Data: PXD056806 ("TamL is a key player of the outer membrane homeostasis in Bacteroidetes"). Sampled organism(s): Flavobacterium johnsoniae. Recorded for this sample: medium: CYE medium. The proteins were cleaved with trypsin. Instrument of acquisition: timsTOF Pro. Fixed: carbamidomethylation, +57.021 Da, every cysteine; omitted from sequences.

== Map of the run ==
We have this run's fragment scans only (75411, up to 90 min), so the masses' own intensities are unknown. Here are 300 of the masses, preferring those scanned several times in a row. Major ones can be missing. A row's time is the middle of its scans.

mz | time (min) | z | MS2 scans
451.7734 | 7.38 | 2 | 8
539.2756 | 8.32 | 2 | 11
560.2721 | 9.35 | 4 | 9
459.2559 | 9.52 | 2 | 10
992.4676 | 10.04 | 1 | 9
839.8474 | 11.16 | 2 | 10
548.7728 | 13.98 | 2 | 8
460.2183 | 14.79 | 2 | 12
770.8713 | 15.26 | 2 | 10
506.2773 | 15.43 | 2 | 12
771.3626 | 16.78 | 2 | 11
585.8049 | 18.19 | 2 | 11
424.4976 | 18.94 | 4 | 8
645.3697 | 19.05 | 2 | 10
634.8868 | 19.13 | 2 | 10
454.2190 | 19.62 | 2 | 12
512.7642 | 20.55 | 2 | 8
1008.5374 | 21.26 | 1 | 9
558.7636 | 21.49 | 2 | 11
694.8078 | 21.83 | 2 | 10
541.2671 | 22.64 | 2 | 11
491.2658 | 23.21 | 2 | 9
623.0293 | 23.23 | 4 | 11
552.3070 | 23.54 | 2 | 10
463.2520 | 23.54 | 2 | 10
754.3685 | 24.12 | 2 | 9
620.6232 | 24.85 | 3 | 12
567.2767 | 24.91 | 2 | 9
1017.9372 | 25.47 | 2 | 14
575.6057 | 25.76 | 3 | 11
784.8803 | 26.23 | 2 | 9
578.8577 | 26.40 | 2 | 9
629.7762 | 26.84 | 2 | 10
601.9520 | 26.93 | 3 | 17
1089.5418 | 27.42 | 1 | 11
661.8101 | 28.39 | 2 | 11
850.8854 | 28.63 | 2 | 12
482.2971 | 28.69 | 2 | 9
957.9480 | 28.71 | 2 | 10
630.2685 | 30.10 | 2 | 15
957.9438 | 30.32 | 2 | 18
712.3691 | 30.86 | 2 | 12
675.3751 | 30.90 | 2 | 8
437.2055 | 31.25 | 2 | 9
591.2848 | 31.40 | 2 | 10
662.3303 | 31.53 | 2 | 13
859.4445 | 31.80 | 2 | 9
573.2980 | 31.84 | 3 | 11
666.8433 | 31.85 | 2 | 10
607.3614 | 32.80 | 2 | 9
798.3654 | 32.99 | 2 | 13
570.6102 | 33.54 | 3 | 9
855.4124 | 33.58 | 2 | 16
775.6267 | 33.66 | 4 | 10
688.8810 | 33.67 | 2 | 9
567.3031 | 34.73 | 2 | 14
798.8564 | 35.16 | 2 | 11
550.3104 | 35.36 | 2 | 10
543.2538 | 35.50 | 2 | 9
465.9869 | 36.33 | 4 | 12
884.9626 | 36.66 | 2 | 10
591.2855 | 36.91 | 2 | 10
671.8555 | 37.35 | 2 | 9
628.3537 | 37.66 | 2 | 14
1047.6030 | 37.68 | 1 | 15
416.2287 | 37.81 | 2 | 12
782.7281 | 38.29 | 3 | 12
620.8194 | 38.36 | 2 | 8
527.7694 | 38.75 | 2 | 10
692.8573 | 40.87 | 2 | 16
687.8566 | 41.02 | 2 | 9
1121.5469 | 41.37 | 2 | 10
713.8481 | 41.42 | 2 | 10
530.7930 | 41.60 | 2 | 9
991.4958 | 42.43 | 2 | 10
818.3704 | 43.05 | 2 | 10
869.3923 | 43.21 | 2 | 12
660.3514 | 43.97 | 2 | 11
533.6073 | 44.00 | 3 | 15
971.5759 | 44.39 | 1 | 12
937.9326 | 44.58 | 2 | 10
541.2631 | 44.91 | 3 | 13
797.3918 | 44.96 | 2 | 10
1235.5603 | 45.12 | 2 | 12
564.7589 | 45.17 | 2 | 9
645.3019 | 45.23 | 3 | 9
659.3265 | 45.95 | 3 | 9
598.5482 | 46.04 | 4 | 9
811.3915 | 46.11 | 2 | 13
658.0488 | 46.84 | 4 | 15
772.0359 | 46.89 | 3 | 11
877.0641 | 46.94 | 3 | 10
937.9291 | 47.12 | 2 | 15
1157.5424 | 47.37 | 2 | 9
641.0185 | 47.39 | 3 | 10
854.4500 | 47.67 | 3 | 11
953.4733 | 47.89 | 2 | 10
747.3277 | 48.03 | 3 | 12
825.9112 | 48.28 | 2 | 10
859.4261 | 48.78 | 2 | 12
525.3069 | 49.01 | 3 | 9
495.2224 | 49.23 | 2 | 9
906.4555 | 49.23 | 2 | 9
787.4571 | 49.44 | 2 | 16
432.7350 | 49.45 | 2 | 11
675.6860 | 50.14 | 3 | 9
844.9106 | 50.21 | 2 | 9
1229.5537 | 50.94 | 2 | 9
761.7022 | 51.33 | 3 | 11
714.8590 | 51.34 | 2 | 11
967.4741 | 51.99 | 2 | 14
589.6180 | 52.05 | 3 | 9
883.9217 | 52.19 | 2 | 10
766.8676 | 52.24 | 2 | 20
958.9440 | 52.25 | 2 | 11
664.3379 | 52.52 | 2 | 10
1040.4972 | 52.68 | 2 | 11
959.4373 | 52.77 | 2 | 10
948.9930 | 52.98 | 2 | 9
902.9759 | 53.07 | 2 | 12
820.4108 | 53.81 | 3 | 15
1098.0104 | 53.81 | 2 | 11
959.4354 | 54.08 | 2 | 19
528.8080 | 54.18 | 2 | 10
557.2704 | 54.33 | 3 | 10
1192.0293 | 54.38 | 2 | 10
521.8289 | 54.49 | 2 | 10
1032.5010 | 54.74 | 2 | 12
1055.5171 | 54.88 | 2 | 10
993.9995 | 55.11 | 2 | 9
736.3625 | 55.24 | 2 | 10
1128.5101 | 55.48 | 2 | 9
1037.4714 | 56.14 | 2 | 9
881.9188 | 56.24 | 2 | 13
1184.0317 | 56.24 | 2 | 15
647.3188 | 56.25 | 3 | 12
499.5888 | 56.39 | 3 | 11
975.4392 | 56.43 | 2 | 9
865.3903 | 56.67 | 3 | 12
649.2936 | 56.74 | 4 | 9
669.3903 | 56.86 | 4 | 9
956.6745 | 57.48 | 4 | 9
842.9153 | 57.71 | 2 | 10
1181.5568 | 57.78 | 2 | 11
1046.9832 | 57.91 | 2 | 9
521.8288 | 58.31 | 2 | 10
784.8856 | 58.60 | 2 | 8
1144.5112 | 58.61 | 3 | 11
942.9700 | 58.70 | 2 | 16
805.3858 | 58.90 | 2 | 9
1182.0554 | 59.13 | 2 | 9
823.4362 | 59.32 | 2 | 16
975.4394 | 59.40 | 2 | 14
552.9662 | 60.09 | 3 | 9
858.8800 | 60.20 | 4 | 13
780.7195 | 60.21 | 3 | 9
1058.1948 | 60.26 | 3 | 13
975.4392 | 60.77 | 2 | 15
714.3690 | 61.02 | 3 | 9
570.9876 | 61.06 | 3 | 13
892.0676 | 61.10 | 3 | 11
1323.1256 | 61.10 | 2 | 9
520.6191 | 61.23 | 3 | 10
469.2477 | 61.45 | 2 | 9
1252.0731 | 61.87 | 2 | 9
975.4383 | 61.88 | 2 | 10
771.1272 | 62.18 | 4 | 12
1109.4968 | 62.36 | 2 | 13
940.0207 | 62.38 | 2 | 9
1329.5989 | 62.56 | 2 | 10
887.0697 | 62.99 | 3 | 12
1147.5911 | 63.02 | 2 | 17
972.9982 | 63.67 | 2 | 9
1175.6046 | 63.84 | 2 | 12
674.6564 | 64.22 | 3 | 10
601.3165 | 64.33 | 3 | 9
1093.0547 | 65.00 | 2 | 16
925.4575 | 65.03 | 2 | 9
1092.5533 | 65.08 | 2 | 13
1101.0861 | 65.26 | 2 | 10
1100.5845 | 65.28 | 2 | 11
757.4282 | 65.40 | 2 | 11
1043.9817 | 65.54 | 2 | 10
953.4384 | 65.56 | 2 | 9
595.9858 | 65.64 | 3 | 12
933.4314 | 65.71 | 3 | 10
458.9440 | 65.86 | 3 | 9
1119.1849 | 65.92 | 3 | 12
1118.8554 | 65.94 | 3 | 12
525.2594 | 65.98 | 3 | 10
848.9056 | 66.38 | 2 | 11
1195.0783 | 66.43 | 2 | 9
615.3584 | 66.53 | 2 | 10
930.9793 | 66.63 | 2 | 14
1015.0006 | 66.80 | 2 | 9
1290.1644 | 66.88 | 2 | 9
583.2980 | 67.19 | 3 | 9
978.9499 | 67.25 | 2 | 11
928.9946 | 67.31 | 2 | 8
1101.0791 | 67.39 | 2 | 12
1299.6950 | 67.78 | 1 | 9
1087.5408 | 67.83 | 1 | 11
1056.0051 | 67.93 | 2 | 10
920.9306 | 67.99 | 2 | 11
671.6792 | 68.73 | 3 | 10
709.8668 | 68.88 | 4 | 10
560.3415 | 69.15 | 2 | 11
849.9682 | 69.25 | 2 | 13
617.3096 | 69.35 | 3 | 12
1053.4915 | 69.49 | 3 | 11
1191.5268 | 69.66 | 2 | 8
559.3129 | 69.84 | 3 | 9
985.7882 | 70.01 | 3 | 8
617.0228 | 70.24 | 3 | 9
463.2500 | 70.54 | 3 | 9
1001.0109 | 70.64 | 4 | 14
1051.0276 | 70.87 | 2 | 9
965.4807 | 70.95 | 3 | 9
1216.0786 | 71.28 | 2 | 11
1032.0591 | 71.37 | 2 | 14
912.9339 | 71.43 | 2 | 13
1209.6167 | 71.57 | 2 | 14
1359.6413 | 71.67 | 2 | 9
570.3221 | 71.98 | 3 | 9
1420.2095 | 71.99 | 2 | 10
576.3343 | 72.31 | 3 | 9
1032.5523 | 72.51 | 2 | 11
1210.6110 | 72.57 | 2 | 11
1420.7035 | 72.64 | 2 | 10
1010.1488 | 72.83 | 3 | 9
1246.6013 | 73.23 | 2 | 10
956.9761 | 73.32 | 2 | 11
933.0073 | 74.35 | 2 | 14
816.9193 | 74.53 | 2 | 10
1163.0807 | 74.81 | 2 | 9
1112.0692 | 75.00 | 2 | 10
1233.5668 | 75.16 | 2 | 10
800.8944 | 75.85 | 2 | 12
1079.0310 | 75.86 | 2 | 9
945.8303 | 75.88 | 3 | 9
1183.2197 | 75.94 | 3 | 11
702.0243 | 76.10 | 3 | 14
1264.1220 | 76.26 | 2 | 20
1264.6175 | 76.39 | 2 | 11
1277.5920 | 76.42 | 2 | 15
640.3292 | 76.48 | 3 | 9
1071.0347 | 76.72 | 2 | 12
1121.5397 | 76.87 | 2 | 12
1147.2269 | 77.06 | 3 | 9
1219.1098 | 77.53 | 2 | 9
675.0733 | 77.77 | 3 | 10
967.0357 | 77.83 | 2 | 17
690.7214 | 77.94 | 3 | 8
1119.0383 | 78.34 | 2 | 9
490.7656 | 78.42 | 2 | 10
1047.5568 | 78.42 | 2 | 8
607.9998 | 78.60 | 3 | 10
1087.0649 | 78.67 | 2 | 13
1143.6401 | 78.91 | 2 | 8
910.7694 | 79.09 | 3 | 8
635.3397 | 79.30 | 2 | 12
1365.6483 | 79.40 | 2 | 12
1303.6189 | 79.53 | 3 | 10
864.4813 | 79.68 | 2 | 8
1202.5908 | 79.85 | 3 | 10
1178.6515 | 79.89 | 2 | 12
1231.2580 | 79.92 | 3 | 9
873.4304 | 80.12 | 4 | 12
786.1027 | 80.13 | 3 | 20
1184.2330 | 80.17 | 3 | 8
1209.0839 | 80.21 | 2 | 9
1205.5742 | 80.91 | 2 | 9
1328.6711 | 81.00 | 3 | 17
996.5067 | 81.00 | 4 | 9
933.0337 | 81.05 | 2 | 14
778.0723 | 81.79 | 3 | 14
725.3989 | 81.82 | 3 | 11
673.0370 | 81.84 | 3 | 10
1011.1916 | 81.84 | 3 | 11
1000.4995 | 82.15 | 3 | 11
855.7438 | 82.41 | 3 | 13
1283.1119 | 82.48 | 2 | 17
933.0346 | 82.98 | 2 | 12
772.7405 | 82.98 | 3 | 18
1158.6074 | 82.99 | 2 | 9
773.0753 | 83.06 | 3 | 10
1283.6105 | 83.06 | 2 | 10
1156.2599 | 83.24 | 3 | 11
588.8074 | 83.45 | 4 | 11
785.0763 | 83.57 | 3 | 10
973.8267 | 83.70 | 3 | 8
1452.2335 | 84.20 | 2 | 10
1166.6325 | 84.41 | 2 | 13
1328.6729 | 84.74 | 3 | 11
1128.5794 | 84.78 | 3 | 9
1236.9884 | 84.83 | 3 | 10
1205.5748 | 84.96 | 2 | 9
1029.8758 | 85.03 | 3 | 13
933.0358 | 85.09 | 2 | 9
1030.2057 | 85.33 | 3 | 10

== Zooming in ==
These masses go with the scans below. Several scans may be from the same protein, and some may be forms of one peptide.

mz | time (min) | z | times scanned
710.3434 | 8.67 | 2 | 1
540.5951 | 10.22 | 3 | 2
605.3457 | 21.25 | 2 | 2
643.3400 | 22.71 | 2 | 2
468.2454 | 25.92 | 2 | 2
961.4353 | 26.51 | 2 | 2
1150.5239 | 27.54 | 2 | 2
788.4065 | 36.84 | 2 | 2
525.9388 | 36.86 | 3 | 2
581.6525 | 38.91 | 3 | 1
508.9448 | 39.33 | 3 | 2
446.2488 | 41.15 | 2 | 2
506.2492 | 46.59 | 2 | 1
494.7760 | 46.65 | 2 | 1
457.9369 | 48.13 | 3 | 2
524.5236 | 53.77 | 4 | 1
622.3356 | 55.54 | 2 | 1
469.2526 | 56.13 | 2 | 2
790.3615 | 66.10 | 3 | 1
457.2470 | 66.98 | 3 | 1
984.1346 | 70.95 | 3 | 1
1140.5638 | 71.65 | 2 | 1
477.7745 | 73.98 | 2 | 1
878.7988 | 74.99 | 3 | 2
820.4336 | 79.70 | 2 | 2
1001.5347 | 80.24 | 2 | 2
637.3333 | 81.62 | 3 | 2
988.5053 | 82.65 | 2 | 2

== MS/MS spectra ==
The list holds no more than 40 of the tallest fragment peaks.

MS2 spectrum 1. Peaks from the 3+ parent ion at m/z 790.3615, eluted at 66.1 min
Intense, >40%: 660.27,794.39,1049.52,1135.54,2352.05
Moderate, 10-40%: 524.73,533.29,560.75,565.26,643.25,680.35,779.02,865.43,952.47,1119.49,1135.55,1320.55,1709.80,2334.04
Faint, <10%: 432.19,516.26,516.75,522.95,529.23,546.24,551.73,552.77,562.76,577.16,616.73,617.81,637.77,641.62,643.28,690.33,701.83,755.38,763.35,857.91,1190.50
Annotation:
b4 432.19
y5-NH3 516.26
y10-NH3++ 516.75
y5 533.29
b6-NH3 643.25
b6 660.27
y6 680.35
y7 794.39
y8 865.43
y9 952.47
y10 1049.52
b11 1119.49
b13 1320.55
y17 1709.80
Proposed sequence: GPYNNNPSFGASNPSANFGGIMR, near certain, 99%
Source protein: Protein involved in gliding motility SprA (SAMN05444388_101261, A0A1M5G5I4)

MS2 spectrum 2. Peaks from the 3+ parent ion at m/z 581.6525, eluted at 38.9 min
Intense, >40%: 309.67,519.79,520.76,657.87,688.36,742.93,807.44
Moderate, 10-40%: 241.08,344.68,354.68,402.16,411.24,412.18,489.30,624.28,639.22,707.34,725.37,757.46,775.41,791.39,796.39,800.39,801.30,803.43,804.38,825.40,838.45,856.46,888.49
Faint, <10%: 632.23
Annotation:
b2-H2O 241.08
y6++ 344.68
internal-SAEN 402.16
y12++ 657.87
y6 688.36
y14++ 742.93
y7 775.41
y15++ 807.44
y8 888.49
Proposed sequence: EEGIKNALLSAENAKR, very likely, 90%
Source protein: ATP synthase subunit b (atpF, A5FL32)

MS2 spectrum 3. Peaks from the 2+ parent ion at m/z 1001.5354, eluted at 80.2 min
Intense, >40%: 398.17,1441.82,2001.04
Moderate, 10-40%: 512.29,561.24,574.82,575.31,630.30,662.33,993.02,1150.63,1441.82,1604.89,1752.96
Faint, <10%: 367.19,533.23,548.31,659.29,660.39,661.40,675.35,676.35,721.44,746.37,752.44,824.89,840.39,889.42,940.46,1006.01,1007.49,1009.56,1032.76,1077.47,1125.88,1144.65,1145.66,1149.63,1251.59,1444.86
Annotation:
b3 398.17
a4 533.23
b4 561.24
y6 660.39
b7-H2O 840.39
parent-NH3++ 993.02
y11 1144.65
y11 M+1 1145.66
y14 1441.82
y15 1604.89
Proposed sequence: SYFYPSINGSLILSEALK, toss-up, 60%
Source protein: SusC-like TonB-dependent receptor (Fjoh_4500, A5FBC3), if the peptide is right

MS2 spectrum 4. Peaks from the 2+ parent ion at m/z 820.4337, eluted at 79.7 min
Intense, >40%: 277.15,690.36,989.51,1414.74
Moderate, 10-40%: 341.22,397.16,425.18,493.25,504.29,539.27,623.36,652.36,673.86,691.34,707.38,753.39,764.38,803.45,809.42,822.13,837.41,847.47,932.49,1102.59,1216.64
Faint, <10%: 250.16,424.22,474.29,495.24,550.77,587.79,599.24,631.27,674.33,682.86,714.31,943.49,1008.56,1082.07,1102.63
Annotation:
b2 277.15
b3 424.22
internal-YFN 425.18
y4 474.29
y6 690.36
b6-NH3 691.34
y7 803.45
a7 809.42
b7 837.41
y8 932.49
y9 989.51
y10 1102.59
y11 1216.64
Proposed sequence: IYFNLGEISEDVLK, near certain, 99%
Source protein: Protein involved in gliding motility SprA (SAMN05444388_101261, A0A1M5G5I4)

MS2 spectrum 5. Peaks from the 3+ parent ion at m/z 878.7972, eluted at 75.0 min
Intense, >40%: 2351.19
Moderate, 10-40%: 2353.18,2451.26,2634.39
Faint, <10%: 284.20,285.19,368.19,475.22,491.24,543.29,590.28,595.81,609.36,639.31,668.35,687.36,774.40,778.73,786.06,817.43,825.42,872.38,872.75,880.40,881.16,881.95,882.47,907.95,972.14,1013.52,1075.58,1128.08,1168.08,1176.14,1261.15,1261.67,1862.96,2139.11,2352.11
Annotation:
b3 284.20
internal-PDLYT 590.28
y11++ 595.81
b6 609.36
y14++ 774.40
y22+++ 817.43
y18++ 1013.52
y10 1075.58
y23++ 1261.15
y17 1862.96
y19 2139.11
y21 2351.19
parent 2634.39
Proposed sequence: LAVPDLYTLTNSRDPLTSSNTLSR, very likely, 90%
Source protein: SusC-like TonB-dependent receptor (Fjoh_4500, A5FBC3)

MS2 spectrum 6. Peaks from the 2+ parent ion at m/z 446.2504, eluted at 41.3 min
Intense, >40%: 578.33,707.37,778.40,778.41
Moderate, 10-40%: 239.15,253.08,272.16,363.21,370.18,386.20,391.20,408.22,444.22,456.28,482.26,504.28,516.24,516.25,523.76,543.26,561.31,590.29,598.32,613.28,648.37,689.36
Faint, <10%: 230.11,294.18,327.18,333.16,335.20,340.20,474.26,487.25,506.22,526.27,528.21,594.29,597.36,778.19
Annotation:
y2 294.18
y3-NH3 391.20
y4-NH3 504.28
y5-NH3 561.31
y5 578.33
b6 598.32
y6-H2O 689.36
y6 707.37
y7 778.41
Proposed sequence: LAEGLNFK, near certain, 99%
Source protein: SusC-like TonB-dependent receptor (Fjoh_4500, A5FBC3)

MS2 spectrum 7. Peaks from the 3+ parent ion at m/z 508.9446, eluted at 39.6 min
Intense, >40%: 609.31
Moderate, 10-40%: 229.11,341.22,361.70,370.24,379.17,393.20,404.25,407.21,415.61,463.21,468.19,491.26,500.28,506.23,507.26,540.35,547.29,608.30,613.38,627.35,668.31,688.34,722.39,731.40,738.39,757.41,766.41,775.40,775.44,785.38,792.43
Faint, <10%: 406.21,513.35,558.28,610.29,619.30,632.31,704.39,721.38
Annotation: no assignments
Proposed sequence: not identified

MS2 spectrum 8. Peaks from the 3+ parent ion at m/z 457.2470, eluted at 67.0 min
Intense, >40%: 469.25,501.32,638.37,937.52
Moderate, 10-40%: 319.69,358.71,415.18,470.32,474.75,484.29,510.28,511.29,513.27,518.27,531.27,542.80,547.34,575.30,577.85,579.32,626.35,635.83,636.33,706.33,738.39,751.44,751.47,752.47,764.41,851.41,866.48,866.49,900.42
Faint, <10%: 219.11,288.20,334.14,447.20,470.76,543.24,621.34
Annotation:
y2 288.20
y5++ 319.69
internal-DAF 334.14
y4-NH3 484.29
y4 501.32
y9++ 542.80
y5-NH3 621.34
y11++ 635.83
y11++ M+1 636.33
y5 638.37
b8-H2O 851.41
y7 866.49
y8 937.52
Proposed sequence: VDAFADLHNVLR, near certain, 99%
Source protein: Glycosyltransferase family 9 (Fjoh_1046, A5FL36)

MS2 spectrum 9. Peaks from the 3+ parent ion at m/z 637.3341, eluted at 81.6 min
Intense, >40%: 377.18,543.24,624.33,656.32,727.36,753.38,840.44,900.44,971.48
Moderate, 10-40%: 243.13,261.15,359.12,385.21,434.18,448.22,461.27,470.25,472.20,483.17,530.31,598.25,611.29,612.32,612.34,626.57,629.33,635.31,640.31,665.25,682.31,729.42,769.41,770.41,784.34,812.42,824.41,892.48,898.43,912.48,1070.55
Annotation:
internal-EI 243.13
internal-NDE 359.12
y5 461.27
internal-NDEI 472.20
b5 543.24
y6 624.33
b6 656.32
y7 753.38
b7 769.41
b8 840.44
y8 900.44
y9 971.48
y10 1070.55
Proposed sequence: LANDEILAVAFEYTVGGK, near certain, 99%
Source protein: Protein involved in gliding motility SprA (SAMN05444388_101261, A0A1M5G5I4)

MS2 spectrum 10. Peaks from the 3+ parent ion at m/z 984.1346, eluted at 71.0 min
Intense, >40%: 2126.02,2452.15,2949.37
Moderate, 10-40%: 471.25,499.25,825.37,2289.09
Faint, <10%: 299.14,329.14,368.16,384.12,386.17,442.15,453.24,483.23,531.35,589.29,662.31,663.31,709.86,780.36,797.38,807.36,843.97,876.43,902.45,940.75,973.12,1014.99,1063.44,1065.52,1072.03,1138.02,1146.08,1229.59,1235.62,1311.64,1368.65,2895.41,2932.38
Annotation:
b3 329.14
b4-H2O 368.16
b4 386.17
internal-PDND 442.15
a5 471.25
b5 499.25
y5 531.35
b6 662.31
a7 797.38
b7-H2O 807.36
b7 825.37
y20++ 1014.99
y25++ 1311.64
y26++ 1368.65
y21 2126.02
y22 2289.09
y23 2452.15
Proposed sequence: DVNGIYYPDNDPDLEGGDGDGKLTLGIK, very likely, 90%
Source protein: Protein involved in gliding motility SprA (SAMN05444388_101261, A0A1M5G5I4)

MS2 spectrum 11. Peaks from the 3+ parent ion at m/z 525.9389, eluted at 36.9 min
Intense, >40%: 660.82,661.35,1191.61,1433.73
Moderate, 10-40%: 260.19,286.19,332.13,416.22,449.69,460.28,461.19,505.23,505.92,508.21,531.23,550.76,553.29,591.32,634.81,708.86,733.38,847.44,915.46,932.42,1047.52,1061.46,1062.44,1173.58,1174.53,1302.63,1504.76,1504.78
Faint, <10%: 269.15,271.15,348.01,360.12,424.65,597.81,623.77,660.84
Annotation:
y2 260.19
internal-MAE 332.13
y4 460.28
y5 591.32
y12++ 660.82
y13-NH3++ 708.86
y7 733.38
y8 847.44
y11-H2O 1173.58
y11 1191.61
y12-H2O 1302.63
y13 1433.73
y14 1504.76
Proposed sequence: AAIESEKNAAMAELK, near certain, 99%
Source protein: ATP synthase subunit b (atpF, A5FL32)

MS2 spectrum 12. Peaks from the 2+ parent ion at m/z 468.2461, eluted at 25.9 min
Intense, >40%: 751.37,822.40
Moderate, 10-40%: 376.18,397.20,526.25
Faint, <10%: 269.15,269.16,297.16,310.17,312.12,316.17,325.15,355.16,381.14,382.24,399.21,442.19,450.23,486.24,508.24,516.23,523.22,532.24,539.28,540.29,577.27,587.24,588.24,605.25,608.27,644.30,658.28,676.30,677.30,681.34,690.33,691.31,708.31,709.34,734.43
Annotation:
y2 310.17
y6++ 376.18
y3 397.20
internal-EQPS 442.19
b5 539.28
y6 751.37
y7 822.40
Proposed sequence: LAEQPSYK, likely, 75%
Source protein: a variant or close relative of Glycosyltransferase family 9 (Fjoh_1046, A5FL36), if the peptide is right

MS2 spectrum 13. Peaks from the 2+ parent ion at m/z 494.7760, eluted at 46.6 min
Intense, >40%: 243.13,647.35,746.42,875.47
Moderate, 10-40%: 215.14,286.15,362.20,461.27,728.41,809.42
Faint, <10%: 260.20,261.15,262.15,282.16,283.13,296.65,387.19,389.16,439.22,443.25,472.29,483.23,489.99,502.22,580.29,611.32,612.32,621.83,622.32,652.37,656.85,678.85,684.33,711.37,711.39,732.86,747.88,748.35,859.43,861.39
Annotation:
a2 215.14
b2 243.13
y2 261.15
internal-VW 286.15
y3 362.20
y4 461.27
y5 647.35
b6 728.41
y6 746.42
y7 875.47
Proposed sequence: IEVWVTNK, toss-up, 50% or LEVWVTNK, toss-up, 50%
Source protein: Protein involved in gliding motility SprA (SAMN05444388_101261, A0A1M5G5I4)

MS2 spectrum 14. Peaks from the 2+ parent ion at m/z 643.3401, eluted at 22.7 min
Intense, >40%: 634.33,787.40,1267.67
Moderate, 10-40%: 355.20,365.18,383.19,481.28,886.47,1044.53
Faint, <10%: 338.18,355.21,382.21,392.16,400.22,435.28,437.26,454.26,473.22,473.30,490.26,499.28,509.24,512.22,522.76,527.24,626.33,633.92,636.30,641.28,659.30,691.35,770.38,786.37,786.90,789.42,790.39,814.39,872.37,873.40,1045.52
Annotation:
internal-GTVP 355.20
b4-H2O 382.21
b4-NH3 383.19
b4 400.22
b5-H2O 481.28
b5 499.28
y10++ 522.76
parent-H2O++ 634.33
y7-NH3 770.38
y7 787.40
y8 886.47
y10 1044.53
Proposed sequence: QLGTVPNSEVNK, very likely, 90%
Source protein: SusC-like TonB-dependent receptor (Fjoh_4500, A5FBC3)

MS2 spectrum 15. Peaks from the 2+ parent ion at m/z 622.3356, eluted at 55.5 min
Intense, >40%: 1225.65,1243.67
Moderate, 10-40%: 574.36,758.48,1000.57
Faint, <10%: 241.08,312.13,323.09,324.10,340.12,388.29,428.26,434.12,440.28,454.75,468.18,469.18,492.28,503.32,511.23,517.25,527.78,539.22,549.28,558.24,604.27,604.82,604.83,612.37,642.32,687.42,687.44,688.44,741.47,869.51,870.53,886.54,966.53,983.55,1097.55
Annotation: no assignments
Proposed sequence: no reliable match

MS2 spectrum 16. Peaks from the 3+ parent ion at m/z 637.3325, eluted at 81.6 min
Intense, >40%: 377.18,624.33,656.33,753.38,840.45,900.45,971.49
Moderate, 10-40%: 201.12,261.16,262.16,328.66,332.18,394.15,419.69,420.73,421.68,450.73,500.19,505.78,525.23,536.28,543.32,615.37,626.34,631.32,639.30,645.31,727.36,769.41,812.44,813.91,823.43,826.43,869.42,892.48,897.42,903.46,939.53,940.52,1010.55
The same precursor as scan 9 and at about the same time. Shared peaks include scan 9's b6, b7, b8, y6, y7, y8 and y9.
Annotation:
y3 261.16
y8++ 450.73
b5-H2O 525.23
y6 624.33
b6-NH3 639.30
b6 656.33
y7 753.38
b7 769.41
b8-NH3 823.43
b8 840.45
y8 900.45
y9 971.49
b10 1010.55
Proposed sequence: LANDEILAVAFEYTVGGK, very likely, 90%
Source protein: Protein involved in gliding motility SprA (SAMN05444388_101261, A0A1M5G5I4)

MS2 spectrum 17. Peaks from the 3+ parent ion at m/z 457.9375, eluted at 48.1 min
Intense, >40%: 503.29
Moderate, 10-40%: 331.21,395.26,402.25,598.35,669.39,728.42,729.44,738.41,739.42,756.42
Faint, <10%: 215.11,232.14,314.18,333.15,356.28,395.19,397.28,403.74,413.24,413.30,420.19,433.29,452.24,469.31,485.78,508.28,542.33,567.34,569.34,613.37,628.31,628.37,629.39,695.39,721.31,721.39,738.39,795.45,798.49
Annotation:
y2-NH3 215.11
y2 232.14
y3-NH3 314.18
y3 331.21
b4-NH3 395.26
y4 402.25
internal-LGLE 413.24
b10++ 485.78
y5 503.29
b6 598.35
b7 669.39
b8-H2O 738.41
b8 756.42
Proposed sequence: KLGLEGASITAVGR, near certain, 99%
Source protein: SusC-like TonB-dependent receptor (Fjoh_4500, A5FBC3)

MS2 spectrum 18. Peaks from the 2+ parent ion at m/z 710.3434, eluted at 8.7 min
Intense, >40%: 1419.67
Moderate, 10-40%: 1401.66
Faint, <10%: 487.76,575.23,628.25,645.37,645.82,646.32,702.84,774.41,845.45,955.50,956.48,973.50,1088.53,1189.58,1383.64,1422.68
Annotation:
b5 575.23
b6-H2O 628.25
y5 645.37
y11++ 645.82
y6 774.41
y7 845.45
y8-H2O 955.50
y8-NH3 956.48
y8 973.50
y9 1088.53
y10 1189.58
parent 1419.67
Proposed sequence: ETTDQAEKDNIR, near certain, 99%
Source protein: Protein involved in gliding motility SprA (SAMN05444388_101261, A0A1M5G5I4)

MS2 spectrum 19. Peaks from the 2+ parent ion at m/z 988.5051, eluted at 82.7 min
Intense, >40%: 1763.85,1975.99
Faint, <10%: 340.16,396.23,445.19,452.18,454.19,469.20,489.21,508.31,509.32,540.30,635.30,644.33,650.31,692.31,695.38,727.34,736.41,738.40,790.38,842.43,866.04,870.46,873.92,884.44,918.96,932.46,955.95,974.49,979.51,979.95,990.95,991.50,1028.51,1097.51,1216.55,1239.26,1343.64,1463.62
Annotation:
internal-PNQ 340.16
y4 508.31
y6 738.40
y14-NH3++ 873.92
parent-H2O++ 979.51
y14 1763.85
parent 1975.99
Proposed sequence: LVPNQEWEEITELFTK, toss-up, 60%
Source protein: Peptidase subfamily M20A peptidase dimerisation domain protein (Fjoh_1360, A5FK78), if the peptide is right

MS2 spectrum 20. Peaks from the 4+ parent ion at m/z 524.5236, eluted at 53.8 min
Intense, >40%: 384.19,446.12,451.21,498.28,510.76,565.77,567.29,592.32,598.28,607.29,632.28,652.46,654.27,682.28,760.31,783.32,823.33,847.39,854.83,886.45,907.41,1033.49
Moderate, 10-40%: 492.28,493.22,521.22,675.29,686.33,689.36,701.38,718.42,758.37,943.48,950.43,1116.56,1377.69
Annotation:
b11-NH3++ 607.29
y7-NH3 701.38
y7 718.42
b7 758.37
b8 886.45
b10 1116.56
b12 1377.69
Proposed sequence: NKDIADTKETNFLNSLSGK, toss-up, 60%
Source protein: SusC-like TonB-dependent receptor (Fjoh_4500, A5FBC3), if the peptide is right

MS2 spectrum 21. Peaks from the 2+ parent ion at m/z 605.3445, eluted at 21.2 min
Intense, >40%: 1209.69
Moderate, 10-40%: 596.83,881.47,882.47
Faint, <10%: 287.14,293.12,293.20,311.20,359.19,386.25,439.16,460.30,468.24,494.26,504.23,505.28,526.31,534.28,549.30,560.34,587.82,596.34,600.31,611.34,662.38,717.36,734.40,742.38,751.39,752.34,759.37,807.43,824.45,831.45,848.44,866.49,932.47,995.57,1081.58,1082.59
Annotation:
b3-H2O 311.20
b4 386.25
b5 549.30
y5 560.34
parent-H2O++ 596.34
parent-NH3++ 596.83
b7 751.39
y7-NH3 807.43
y7 824.45
y8 881.47
b9-H2O 932.47
y10 1081.58
parent 1209.69
Proposed sequence: KSLGYTTQALK, near certain, 99%
Source protein: SusC-like TonB-dependent receptor (Fjoh_4500, A5FBC3)

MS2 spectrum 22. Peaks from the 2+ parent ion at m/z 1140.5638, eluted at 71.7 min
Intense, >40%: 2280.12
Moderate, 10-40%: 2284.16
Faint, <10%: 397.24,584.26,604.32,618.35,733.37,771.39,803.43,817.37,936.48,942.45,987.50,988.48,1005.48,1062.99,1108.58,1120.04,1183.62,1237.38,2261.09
Annotation:
b4 397.24
y6 618.35
y7 733.37
b8 771.39
y18++ 942.45
b10-H2O 987.50
b10 1005.48
parent 2280.12
Proposed sequence: IPSVSADTAYSQDVIDTAEAVK, toss-up, 60%
Source protein: Peptidase subfamily M20A peptidase dimerisation domain protein (Fjoh_1360, A5FK78), if the peptide is right

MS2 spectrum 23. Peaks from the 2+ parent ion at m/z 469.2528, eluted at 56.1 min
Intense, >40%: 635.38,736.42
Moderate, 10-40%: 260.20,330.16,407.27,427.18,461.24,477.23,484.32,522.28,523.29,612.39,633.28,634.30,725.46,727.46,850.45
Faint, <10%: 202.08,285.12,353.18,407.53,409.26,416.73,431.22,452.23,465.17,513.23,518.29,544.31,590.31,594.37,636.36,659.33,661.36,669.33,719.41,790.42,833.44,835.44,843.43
Annotation:
y2 260.20
b3-H2O 285.12
internal-TLD 330.16
y3 407.27
y7-H2O++ 416.73
internal-TLDF 477.23
b5-H2O 513.23
y4 522.28
y5 635.38
y6-NH3 719.41
y6 736.42
y7-NH3 833.44
y7 850.45
Proposed sequence: SNTLDFLK, near certain, 99%
Source protein: SusC-like TonB-dependent receptor (Fjoh_4500, A5FBC3)

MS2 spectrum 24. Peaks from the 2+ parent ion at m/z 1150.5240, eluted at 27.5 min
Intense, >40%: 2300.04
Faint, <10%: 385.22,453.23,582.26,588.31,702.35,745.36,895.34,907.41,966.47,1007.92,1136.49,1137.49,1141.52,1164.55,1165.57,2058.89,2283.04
Annotation:
y5 588.31
y6 702.35
b9 907.41
y8 966.47
b11 1136.49
b11 M+1 1137.49
parent-H2O++ 1141.52
y10 1164.55
y19 2058.89
parent 2300.04
Proposed sequence: LQTGAGESYNDPTTYNANQQK, very likely, 90%
Source protein: Protein involved in gliding motility SprA (SAMN05444388_101261, A0A1M5G5I4)

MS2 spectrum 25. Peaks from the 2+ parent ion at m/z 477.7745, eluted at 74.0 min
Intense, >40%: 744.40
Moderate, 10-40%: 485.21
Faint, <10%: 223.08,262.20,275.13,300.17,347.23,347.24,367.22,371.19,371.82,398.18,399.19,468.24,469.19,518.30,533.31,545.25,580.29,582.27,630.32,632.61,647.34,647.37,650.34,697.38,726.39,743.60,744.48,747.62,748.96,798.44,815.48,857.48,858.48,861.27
Annotation:
y3 347.23
internal-PNW 398.18
internal-PNWS 485.21
y4 533.31
y5-NH3 630.32
y5 647.34
y6-H2O 726.39
y6 744.40
y7 857.48
Proposed sequence: PIPNWSIK, near certain, 99%
Source protein: Protein involved in gliding motility SprA (SAMN05444388_101261, A0A1M5G5I4)

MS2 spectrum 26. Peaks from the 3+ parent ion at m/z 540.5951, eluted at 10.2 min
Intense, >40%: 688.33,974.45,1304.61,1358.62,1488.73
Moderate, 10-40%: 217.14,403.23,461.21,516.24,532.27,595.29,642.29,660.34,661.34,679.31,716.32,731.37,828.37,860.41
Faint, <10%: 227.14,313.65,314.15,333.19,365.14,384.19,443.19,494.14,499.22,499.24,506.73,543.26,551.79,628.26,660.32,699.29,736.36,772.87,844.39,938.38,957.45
Annotation:
y4 403.23
y11++ 595.29
y13-H2O++ 679.31
y13++ 688.33
y7 731.37
y14-NH3++ 736.36
y8 860.41
y9 974.45
y12 1304.61
y13-NH3 1358.62
y14 1488.73
Proposed sequence: MIADSKNEAQEAGQK, near certain, 99%
Source protein: ATP synthase subunit b (atpF, A5FL32)

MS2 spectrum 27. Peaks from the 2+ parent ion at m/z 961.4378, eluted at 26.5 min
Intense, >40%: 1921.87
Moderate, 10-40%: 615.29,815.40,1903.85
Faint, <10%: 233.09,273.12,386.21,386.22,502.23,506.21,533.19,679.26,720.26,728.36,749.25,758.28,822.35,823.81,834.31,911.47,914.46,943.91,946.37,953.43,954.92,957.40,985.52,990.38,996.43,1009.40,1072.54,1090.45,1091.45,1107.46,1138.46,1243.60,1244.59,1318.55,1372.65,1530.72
Annotation:
y3 386.22
b5-NH3 533.19
y5 615.29
b6 679.26
y6 728.36
y7 815.40
y8 914.46
y9 985.52
b10-H2O 990.38
y10 1072.54
b11-NH3 1090.45
b11 1107.46
y12 1243.60
y13 1372.65
y15 1530.72
parent 1921.87
Proposed sequence: NYNGTEGNSAVSINDPNR, near certain, 99%
Source protein: Protein involved in gliding motility SprA (SAMN05444388_101261, A0A1M5G5I4)

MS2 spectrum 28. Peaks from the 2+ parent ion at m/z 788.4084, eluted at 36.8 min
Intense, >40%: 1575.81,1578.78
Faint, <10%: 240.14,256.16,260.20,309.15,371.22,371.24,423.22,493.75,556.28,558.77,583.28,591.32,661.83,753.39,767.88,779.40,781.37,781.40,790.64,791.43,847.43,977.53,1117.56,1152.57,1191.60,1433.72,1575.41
The same neutral mass as scan 11, at another charge and at about the same time. Shared peaks include scan 11's y2, y5, y8, y11 and y13.
Annotation:
b3 256.16
y2 260.20
y3-H2O 371.22
b11++ 558.77
b6-H2O 583.28
y5 591.32
parent-H2O++ 779.40
y8 847.43
y11 1191.60
y13 1433.72
parent 1575.81
Proposed sequence: AAIESEKNAAMAELK, very likely, 90%
Source protein: ATP synthase subunit b (atpF, A5FL32)

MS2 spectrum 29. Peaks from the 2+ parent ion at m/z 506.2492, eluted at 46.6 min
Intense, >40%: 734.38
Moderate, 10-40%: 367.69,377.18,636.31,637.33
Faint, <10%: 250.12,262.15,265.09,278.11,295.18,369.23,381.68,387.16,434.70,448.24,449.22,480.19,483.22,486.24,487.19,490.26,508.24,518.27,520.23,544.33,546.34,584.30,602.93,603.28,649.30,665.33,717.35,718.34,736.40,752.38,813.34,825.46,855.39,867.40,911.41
Annotation:
a2 250.12
y2 262.15
b2 278.11
y6++ 367.69
y3 377.18
y7++ 449.22
y4 490.26
y5 637.33
y6-NH3 717.35
y6 734.38
Proposed sequence: NYPFIDSR, near certain, 99%
Source protein: Protein involved in gliding motility SprA (SAMN05444388_101261, A0A1M5G5I4)

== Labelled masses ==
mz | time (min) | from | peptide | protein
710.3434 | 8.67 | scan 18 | ETTDQAEKDNIR | Protein involved in gliding motility SprA (A0A1M5G5I4)
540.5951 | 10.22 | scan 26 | MIADSKNEAQEAGQK | atpF
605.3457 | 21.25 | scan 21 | KSLGYTTQALK | SusC-like TonB-dependent receptor (A5FBC3)
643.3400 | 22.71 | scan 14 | QLGTVPNSEVNK | SusC-like TonB-dependent receptor (A5FBC3)
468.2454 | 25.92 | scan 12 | LAEQPSYK (uncertain) | a variant or close relative of Glycosyltransferase family 9 (A5FL36), if the peptide is right
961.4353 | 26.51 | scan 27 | NYNGTEGNSAVSINDPNR | Protein involved in gliding motility SprA (A0A1M5G5I4)
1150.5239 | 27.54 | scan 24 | LQTGAGESYNDPTTYNANQQK | Protein involved in gliding motility SprA (A0A1M5G5I4)
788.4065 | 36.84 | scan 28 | AAIESEKNAAMAELK | atpF
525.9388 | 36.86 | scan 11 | AAIESEKNAAMAELK | atpF
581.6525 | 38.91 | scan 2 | EEGIKNALLSAENAKR | atpF
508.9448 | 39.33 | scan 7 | not assigned | -
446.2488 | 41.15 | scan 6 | LAEGLNFK | SusC-like TonB-dependent receptor (A5FBC3)
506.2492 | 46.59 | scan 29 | NYPFIDSR | Protein involved in gliding motility SprA (A0A1M5G5I4)
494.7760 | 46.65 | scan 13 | IEVWVTNK (I or L uncertain) | Protein involved in gliding motility SprA (A0A1M5G5I4)
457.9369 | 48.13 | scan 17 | KLGLEGASITAVGR | SusC-like TonB-dependent receptor (A5FBC3)
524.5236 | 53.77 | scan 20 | NKDIADTKETNFLNSLSGK (uncertain) | SusC-like TonB-dependent receptor (A5FBC3), if the peptide is right
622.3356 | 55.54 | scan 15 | not assigned | -
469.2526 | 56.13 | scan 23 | SNTLDFLK | SusC-like TonB-dependent receptor (A5FBC3)
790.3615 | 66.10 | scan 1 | GPYNNNPSFGASNPSANFGGIMR | Protein involved in gliding motility SprA (A0A1M5G5I4)
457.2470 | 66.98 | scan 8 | VDAFADLHNVLR | Glycosyltransferase family 9 (A5FL36)
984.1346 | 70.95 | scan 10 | DVNGIYYPDNDPDLEGGDGDGKLTLGIK | Protein involved in gliding motility SprA (A0A1M5G5I4)
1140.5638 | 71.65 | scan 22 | IPSVSADTAYSQDVIDTAEAVK (uncertain) | Peptidase subfamily M20A peptidase dimerisation domain protein (A5FK78), if the peptide is right
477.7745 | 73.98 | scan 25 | PIPNWSIK | Protein involved in gliding motility SprA (A0A1M5G5I4)
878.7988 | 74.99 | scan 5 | LAVPDLYTLTNSRDPLTSSNTLSR | SusC-like TonB-dependent receptor (A5FBC3)
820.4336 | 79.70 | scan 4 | IYFNLGEISEDVLK | Protein involved in gliding motility SprA (A0A1M5G5I4)
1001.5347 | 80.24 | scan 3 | SYFYPSINGSLILSEALK (uncertain) | SusC-like TonB-dependent receptor (A5FBC3), if the peptide is right
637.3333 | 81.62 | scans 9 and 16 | LANDEILAVAFEYTVGGK | Protein involved in gliding motility SprA (A0A1M5G5I4)
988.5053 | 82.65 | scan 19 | LVPNQEWEEITELFTK (uncertain) | Peptidase subfamily M20A peptidase dimerisation domain protein (A5FK78), if the peptide is right

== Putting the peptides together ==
- Scans 1, 4, 9, 10, 13, 16, 18, 24, 25, 27 and 29: 10 peptides of Protein involved in gliding motility SprA (SAMN05444388_101261, A0A1M5G5I4). These scans cover residues 308-315, 321-328, 454-471, 633-653, 970-992, 1029-1042, 1134-1151, 1448-1475, 1614-1625 and 2176-2183 of its 2403 residues.
- Scans 2, 11, 26 and 28: 3 peptides of ATP synthase subunit b (atpF, A5FL32). These scans cover residues 43-58, 92-106 and 113-127 of its 166 residues.
- Scans 5, 6, 14, 17, 21 and 23: 6 peptides of SusC-like TonB-dependent receptor (Fjoh_4500, A5FBC3). These scans cover residues 125-135, 370-381, 482-489, 568-591, 649-656 and 1000-1013 of its 1058 residues. Scans 3 and 20 may belong here too.